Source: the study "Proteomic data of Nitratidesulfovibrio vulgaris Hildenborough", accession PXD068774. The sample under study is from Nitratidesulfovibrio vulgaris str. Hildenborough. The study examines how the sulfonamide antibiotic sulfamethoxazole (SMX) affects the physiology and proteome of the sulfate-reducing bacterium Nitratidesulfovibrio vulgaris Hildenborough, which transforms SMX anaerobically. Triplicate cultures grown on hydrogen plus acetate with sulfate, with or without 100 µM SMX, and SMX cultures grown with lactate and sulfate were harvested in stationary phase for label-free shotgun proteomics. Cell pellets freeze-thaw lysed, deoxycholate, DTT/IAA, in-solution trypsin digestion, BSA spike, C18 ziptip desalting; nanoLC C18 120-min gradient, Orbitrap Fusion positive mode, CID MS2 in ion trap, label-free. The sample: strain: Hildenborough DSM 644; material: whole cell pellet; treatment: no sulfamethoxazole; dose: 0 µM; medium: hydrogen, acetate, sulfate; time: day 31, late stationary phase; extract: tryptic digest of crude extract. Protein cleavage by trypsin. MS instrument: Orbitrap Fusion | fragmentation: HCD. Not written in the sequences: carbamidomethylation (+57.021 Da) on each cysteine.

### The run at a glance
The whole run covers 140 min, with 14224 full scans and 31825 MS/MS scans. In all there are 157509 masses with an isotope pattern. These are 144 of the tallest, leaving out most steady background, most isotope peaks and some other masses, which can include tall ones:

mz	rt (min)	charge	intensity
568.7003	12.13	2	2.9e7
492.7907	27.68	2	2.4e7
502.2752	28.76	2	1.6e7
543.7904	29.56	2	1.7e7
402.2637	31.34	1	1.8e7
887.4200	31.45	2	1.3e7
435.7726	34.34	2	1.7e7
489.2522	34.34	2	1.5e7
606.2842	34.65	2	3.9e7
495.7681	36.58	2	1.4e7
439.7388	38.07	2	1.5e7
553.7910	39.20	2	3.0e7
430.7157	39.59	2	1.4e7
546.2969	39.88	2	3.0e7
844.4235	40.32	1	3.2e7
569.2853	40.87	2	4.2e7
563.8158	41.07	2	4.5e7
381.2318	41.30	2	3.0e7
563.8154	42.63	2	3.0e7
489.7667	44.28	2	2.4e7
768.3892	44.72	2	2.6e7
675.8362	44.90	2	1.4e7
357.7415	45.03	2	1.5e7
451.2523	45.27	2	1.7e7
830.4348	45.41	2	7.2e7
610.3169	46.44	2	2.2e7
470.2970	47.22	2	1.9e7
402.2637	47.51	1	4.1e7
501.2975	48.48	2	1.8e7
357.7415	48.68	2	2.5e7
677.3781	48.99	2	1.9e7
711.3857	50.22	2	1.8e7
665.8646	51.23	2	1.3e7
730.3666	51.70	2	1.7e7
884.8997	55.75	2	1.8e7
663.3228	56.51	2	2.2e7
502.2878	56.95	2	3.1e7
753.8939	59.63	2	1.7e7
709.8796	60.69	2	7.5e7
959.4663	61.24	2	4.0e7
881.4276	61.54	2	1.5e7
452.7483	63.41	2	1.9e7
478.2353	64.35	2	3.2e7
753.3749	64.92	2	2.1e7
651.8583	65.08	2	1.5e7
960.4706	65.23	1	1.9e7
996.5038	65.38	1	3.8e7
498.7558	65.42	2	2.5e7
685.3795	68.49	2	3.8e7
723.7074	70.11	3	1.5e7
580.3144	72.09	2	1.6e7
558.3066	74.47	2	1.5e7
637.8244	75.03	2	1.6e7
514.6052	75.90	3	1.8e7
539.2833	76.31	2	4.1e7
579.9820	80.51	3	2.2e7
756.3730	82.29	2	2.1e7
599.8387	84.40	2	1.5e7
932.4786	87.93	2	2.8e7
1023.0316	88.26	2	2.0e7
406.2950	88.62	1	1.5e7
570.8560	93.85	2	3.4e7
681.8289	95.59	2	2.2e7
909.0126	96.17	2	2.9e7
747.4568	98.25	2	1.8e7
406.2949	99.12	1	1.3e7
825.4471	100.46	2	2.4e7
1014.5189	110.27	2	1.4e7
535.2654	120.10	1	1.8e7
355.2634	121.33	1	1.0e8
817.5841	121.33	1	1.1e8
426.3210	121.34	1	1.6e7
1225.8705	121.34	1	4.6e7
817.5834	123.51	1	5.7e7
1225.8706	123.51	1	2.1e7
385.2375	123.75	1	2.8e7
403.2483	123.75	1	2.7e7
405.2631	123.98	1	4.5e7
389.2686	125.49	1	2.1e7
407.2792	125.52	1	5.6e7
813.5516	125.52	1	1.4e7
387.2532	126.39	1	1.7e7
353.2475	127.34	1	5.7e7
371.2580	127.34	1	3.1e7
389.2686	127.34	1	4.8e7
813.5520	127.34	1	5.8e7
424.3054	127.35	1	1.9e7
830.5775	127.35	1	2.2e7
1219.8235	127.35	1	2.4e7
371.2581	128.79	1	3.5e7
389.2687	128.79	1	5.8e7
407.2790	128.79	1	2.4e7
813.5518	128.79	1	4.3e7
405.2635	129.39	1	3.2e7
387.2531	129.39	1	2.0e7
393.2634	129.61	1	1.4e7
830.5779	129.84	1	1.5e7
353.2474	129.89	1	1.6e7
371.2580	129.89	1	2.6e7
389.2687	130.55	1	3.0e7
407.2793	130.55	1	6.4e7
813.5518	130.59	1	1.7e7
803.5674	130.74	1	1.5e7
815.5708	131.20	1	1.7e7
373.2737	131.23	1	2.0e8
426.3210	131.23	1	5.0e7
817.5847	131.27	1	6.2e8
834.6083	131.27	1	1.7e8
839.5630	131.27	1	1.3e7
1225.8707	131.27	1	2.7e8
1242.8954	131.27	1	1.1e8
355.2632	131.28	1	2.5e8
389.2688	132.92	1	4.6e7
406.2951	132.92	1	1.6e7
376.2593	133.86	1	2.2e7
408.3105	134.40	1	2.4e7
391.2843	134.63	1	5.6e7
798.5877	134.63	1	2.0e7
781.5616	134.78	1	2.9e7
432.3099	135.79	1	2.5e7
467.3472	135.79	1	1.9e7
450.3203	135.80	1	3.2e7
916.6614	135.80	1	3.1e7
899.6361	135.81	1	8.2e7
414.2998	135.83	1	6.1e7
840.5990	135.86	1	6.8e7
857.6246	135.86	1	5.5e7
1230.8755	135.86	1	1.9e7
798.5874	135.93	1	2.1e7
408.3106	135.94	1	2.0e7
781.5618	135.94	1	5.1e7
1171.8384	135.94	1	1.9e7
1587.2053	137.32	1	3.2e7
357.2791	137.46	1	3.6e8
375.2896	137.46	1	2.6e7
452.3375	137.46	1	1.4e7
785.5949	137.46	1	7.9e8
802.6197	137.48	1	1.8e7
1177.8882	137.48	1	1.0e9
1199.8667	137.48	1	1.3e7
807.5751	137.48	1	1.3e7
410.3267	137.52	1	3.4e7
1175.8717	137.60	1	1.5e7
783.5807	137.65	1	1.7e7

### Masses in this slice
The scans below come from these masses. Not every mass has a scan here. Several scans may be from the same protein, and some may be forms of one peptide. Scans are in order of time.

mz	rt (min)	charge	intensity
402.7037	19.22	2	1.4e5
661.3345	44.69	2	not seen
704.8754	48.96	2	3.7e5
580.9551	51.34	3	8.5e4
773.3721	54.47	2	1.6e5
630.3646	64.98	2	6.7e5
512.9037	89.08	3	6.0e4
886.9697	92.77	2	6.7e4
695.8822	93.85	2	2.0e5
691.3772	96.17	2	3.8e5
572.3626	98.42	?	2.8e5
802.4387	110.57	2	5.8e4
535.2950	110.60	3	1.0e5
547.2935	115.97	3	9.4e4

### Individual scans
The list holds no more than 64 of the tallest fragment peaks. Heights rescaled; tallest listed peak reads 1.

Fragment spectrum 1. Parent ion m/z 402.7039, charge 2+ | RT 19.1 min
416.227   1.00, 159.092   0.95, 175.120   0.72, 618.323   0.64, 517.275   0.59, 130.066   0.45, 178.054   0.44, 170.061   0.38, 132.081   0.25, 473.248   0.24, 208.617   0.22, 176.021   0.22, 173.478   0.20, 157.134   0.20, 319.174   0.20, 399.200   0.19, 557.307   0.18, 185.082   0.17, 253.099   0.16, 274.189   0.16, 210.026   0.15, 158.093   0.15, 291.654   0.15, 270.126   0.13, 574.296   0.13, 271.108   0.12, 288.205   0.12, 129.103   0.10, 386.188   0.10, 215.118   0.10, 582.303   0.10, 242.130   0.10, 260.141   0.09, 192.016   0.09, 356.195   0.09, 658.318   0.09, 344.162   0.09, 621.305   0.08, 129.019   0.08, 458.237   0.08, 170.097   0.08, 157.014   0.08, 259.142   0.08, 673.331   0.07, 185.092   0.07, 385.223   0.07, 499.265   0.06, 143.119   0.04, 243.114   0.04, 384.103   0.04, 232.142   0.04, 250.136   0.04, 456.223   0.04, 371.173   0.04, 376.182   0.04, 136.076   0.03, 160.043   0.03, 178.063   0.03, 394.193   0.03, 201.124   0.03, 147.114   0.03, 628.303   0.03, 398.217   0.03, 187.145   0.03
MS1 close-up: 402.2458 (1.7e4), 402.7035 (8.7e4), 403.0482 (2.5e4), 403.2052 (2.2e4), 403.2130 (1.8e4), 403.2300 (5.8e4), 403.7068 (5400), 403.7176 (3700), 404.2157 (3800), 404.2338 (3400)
Rank 1: unassigned

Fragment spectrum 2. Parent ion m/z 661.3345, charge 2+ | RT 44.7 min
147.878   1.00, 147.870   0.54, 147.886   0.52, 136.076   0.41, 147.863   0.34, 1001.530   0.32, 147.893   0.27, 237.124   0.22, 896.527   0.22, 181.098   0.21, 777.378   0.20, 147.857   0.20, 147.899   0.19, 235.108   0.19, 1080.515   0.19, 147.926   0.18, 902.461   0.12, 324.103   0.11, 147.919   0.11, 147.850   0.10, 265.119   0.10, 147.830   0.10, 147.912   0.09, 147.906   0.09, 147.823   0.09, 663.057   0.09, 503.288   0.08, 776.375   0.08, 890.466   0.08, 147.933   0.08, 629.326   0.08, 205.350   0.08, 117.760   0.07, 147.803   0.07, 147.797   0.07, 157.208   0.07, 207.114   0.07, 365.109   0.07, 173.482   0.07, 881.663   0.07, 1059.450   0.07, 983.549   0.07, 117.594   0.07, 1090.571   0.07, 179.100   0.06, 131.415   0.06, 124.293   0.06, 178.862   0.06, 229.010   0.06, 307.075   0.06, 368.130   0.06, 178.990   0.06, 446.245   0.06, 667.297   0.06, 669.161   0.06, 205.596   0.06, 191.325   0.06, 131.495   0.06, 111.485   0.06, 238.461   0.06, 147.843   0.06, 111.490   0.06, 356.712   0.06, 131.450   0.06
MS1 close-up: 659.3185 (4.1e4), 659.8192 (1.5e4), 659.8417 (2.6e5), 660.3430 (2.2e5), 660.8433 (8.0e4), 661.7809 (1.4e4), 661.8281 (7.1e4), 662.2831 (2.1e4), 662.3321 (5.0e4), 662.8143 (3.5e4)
Rank 1: no reliable match

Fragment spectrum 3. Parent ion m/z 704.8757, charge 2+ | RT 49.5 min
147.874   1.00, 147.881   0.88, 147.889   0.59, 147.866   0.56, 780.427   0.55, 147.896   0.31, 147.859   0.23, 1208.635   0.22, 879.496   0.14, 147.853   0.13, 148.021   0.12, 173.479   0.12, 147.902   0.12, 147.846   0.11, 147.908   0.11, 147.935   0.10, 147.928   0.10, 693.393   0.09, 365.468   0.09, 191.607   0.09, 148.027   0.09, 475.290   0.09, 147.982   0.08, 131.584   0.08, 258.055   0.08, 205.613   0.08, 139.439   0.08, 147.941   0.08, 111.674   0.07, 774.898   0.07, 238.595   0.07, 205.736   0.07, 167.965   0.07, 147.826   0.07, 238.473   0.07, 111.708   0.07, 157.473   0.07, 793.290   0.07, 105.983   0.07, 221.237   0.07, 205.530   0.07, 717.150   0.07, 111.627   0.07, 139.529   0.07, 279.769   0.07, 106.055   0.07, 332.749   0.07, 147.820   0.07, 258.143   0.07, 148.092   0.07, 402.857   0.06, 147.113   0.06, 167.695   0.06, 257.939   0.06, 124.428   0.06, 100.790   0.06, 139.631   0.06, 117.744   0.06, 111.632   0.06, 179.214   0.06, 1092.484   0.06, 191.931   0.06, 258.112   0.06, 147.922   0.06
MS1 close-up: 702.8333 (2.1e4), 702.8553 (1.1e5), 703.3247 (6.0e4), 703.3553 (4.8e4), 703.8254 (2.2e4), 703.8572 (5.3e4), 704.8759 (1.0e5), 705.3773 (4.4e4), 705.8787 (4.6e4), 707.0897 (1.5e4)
Rank 1: LSGGSQVSFASLQK
Est. probability: 0.90
From: Uncharacterized protein (DVU_1880, Q72AW0)
Fragment ions: 147.11 y1, 258.14 b3, 475.29 y4, 693.39 y6, 780.43 y7, 879.50 y8, 1208.64 y12

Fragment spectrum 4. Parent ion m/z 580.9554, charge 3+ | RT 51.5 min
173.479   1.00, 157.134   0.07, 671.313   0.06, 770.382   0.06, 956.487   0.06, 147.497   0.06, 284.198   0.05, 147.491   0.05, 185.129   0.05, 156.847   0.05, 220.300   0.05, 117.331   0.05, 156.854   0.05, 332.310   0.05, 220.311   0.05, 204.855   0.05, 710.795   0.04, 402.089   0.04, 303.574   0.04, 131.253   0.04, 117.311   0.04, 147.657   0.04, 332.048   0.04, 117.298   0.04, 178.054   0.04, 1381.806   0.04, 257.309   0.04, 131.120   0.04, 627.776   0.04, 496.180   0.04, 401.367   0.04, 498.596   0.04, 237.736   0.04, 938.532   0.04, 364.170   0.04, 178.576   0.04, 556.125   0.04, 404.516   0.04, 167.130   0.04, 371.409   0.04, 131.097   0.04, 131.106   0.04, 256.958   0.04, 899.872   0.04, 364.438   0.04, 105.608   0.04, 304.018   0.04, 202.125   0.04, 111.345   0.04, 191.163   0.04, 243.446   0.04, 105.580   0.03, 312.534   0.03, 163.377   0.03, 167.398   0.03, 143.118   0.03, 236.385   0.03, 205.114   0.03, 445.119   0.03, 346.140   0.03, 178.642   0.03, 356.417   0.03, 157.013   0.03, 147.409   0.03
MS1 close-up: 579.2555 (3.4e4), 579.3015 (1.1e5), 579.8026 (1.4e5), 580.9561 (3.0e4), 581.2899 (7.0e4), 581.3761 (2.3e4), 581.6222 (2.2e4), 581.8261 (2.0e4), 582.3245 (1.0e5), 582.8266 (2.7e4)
Rank 1: LASDGQGGVSVVSNHADK
Est. probability: 0.60
From: Uncharacterized protein (DVU_1880, Q72AW0), if the peptide is right
Fragment ions: 157.13 a2, 185.13 b2, 671.31 y6, 770.38 y7, 956.49 y9

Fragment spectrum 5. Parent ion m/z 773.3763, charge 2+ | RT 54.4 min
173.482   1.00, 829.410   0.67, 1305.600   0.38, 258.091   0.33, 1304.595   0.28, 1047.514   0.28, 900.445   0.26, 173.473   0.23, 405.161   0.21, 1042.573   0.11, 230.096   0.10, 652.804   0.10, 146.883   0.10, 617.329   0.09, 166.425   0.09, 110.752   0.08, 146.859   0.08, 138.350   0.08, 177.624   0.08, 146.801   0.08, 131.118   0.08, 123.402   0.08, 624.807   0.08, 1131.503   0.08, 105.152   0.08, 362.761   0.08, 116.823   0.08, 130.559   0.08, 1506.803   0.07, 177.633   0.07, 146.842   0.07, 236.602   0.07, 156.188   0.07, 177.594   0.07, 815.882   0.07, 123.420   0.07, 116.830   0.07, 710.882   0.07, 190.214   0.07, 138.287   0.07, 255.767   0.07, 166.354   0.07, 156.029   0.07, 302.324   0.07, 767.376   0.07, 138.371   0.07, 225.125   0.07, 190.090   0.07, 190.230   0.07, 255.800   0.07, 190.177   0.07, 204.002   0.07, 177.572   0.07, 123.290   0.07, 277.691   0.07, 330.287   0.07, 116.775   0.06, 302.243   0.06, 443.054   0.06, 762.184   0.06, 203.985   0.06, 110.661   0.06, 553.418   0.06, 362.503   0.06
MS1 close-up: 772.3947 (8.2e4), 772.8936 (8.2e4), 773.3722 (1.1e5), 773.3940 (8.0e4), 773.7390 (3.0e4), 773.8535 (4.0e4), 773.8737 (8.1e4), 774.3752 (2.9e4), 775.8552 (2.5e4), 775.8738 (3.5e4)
Rank 1: LQPCFAPDEIEAR
Est. probability: 0.80
From: Precorrin-8X methylmutase (cobH, Q726L9), if the peptide is right
Fragment ions: 225.13 b2-NH3, 405.16 internal PCF, 617.33 y5, 652.80 y11++, 829.41 y7, 900.45 y8, 1047.51 y9, 1304.60 y11, 1305.60 y11 13C

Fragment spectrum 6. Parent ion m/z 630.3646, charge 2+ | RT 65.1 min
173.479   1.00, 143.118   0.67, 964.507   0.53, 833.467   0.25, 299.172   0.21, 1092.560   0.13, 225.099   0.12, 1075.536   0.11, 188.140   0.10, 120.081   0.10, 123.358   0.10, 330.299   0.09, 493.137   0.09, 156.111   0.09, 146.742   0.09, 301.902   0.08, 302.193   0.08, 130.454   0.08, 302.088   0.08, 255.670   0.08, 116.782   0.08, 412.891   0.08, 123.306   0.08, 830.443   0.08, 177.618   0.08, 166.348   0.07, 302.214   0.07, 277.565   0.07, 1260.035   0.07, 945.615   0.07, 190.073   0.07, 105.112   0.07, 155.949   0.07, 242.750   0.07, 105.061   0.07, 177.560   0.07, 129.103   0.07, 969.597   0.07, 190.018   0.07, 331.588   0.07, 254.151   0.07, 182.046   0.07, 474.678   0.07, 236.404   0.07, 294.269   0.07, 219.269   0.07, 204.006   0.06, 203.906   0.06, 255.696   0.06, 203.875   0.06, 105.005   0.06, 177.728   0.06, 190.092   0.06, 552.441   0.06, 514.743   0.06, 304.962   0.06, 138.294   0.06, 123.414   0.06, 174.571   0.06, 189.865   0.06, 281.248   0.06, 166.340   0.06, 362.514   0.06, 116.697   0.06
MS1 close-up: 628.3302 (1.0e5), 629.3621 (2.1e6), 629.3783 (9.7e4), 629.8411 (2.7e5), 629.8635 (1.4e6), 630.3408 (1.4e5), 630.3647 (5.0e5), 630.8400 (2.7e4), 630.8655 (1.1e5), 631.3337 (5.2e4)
Rank 1: KLLERSWATR
Est. probability: 0.60
From: Transmembrane protein (DVU_2840, Q727L5), if the peptide is right
Fragment ions: no assignments

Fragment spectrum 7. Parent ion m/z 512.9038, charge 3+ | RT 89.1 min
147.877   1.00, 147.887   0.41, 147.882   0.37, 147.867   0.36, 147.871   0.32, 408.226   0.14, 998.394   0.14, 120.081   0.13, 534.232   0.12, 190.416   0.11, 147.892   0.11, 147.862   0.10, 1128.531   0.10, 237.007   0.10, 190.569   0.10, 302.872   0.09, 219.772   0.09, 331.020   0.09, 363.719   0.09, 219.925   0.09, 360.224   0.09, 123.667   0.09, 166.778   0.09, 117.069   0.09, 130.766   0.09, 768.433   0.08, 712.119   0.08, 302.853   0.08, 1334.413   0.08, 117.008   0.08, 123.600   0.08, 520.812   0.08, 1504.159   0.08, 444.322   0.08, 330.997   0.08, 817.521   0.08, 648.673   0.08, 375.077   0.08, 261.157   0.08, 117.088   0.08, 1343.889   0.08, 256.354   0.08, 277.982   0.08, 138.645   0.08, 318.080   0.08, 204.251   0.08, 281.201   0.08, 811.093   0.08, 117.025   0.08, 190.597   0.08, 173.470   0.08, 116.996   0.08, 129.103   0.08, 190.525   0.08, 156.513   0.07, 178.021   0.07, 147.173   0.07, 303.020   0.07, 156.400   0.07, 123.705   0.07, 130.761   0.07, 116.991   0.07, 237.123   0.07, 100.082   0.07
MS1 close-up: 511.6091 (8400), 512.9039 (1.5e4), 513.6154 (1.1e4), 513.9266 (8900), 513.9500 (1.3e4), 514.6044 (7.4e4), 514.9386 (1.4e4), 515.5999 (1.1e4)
Rank 1: no reliable match

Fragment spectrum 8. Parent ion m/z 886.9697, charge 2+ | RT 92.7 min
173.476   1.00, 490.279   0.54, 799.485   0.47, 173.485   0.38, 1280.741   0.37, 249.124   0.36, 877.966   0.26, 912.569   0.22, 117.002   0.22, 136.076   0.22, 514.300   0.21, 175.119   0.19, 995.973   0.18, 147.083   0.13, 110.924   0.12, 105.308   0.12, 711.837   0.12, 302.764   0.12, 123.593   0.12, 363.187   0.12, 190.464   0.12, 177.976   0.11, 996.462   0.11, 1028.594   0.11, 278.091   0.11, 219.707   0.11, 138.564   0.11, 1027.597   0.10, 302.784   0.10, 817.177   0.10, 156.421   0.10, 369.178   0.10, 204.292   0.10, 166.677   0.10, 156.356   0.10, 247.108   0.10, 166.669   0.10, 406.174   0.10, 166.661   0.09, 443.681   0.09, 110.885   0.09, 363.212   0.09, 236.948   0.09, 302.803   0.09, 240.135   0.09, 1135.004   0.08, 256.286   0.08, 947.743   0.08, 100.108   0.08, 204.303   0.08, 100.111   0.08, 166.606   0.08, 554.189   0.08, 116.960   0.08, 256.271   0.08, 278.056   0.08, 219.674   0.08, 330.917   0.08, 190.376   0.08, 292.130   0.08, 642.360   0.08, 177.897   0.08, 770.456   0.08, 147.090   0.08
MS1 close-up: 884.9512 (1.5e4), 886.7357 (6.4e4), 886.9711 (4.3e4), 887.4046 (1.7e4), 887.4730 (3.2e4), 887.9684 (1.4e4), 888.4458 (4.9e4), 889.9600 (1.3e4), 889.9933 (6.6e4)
Rank 1: QYNSPGVDLPVIPFAR
Est. probability: 0.98
From: Aminopeptidase domain protein (DVU_1387, Q72C97)
Fragment ions: 136.08 immonium Y, 175.12 y1, 292.13 b2, 369.18 internal PGVD, 406.17 b3, 490.28 y4, 514.30 y9++, 799.49 y7, 877.97 p-H2O++, 912.57 y8, 1027.60 y9, 1028.59 y9 13C, 1280.74 y12

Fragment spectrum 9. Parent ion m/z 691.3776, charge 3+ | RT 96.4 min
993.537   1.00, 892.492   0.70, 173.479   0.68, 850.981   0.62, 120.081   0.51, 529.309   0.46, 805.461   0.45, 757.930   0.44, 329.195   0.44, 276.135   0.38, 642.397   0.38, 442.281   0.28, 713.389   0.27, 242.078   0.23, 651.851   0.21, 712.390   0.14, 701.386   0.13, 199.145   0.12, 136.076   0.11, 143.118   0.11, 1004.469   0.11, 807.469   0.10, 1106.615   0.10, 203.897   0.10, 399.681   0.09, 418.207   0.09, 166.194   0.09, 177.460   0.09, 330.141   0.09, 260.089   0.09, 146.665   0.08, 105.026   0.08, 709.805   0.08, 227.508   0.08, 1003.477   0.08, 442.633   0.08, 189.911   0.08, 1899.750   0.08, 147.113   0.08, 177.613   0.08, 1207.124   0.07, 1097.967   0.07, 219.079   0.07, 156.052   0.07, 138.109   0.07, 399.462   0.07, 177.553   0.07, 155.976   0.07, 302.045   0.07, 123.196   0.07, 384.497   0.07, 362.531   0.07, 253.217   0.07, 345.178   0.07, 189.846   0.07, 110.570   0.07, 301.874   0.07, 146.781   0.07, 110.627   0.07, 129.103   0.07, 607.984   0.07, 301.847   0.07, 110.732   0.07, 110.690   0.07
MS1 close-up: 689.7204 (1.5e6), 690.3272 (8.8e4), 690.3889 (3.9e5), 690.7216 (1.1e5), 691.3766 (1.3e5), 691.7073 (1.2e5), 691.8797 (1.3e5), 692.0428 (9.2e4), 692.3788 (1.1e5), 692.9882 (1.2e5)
Rank 1: no confident match

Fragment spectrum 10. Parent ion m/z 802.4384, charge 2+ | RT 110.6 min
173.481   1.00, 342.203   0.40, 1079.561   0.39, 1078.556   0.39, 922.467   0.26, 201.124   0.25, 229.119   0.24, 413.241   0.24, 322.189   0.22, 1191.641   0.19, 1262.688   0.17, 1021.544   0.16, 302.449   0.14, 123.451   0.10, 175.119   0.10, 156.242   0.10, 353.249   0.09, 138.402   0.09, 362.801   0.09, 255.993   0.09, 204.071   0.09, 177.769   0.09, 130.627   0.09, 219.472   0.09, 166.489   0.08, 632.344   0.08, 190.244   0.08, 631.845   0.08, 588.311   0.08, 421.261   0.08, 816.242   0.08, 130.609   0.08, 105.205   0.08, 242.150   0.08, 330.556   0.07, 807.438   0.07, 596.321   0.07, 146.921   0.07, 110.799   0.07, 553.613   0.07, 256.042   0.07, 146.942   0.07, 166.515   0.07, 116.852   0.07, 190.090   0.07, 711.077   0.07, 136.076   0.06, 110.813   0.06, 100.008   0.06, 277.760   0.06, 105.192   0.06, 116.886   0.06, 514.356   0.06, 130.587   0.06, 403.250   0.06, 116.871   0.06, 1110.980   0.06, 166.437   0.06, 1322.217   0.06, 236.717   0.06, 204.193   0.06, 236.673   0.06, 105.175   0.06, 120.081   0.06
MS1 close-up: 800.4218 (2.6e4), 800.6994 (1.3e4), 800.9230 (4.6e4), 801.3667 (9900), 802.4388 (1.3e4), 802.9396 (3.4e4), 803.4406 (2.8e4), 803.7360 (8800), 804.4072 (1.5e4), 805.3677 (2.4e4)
Rank 1: DLLALGVDKDIEFR
Est. probability: 0.99
From: Uncharacterized protein (DVU_1880, Q72AW0)
Fragment ions: 120.08 immonium F, 175.12 y1, 201.12 a2, 229.12 b2, 242.15 internal ALG, 322.19 y2, 342.20 b3, 413.24 b4, 596.32 y10++, 631.85 y11++, 632.34 y11++ 13C, 807.44 y6, 922.47 y7, 1021.54 y8, 1078.56 y9, 1079.56 y9 13C, 1191.64 y10, 1262.69 y11

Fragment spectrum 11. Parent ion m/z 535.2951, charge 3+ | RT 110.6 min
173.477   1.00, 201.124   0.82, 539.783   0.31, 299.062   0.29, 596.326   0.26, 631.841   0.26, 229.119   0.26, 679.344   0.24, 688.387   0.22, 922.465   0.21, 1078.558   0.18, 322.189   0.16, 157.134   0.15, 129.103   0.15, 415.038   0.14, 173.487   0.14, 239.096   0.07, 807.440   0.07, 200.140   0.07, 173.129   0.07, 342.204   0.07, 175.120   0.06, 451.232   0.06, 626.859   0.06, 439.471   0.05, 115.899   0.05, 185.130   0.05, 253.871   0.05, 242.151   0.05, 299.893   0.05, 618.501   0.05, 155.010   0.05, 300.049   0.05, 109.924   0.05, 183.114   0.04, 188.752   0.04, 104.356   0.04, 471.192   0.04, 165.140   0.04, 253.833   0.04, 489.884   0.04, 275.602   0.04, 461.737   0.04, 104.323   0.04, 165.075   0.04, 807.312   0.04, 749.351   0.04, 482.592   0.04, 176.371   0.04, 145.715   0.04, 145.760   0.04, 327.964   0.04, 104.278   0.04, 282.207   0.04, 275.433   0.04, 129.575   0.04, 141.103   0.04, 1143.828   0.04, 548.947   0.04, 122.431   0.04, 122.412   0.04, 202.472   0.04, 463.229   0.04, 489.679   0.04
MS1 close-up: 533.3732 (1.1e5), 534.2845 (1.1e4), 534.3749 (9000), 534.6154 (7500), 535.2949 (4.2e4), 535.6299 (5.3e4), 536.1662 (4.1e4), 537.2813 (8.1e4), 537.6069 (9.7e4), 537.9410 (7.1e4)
The same neutral mass as scan 10, at another charge and at about the same time. Shared peaks include that scan's b3, y1, y2, y6, y7, y9, y10++ and y11++.
Rank 1: DLLALGVDKDIEFR
Est. probability: 0.99
From: Uncharacterized protein (DVU_1880, Q72AW0)
Fragment ions: 157.13 internal LA-CO, 175.12 y1, 185.13 internal LA, 201.12 a2, 229.12 b2, 242.15 internal ALG, 322.19 y2, 342.20 b3, 451.23 y3, 461.74 y7++, 539.78 y9++, 596.33 y10++, 631.84 y11++, 679.34 y5, 688.39 y12++, 807.44 y6, 922.47 y7, 1078.56 y9

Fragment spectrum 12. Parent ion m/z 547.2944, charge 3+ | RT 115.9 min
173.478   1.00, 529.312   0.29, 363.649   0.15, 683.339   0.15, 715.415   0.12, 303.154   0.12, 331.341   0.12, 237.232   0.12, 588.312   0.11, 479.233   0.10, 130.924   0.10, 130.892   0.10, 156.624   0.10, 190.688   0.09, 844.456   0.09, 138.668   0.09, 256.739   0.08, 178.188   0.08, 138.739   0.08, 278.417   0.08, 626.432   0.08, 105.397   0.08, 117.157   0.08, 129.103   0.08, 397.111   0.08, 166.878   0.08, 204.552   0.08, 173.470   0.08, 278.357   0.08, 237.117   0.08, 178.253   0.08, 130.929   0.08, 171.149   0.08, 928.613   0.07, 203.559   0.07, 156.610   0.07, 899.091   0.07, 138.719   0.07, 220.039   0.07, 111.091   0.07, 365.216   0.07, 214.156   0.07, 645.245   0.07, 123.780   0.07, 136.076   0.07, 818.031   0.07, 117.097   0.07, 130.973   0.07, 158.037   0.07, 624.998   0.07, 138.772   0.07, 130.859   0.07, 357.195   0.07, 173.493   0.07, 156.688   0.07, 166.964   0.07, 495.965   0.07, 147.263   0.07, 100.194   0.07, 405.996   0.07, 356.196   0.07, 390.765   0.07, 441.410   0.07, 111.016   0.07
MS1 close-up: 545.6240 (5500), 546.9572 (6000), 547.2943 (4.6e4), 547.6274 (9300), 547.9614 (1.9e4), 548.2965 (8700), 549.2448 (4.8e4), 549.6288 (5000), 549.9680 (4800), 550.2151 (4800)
Rank 1: no peptide assigned

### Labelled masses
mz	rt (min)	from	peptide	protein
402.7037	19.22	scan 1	no label	-
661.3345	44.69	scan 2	no label	-
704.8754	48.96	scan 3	LSGGSQVSFASLQK	Uncharacterized protein (Q72AW0)
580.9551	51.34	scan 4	LASDGQGGVSVVSNHADK (uncertain)	Uncharacterized protein (Q72AW0), if the peptide is right
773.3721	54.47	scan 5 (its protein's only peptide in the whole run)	LQPCFAPDEIEAR (uncertain)	cobH, if the peptide is right (rests on one peptide)
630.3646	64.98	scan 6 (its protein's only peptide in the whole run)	KLLERSWATR (uncertain)	Transmembrane protein (Q727L5), if the peptide is right (rests on one peptide)
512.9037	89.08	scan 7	no label	-
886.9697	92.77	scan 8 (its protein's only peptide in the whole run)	QYNSPGVDLPVIPFAR	Aminopeptidase domain protein (Q72C97) (rests on one peptide)
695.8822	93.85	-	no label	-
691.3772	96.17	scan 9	no label	-
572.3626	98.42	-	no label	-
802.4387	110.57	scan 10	DLLALGVDKDIEFR	Uncharacterized protein (Q72AW0)
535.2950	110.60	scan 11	DLLALGVDKDIEFR	Uncharacterized protein (Q72AW0)
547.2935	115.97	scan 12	no label	-

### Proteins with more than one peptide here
- Scans 3, 10 and 11: 2 peptides of Uncharacterized protein (DVU_1880, Q72AW0). These scans cover residues 71-84 and 100-113 of its 213 residues. Scan 4 may belong here too.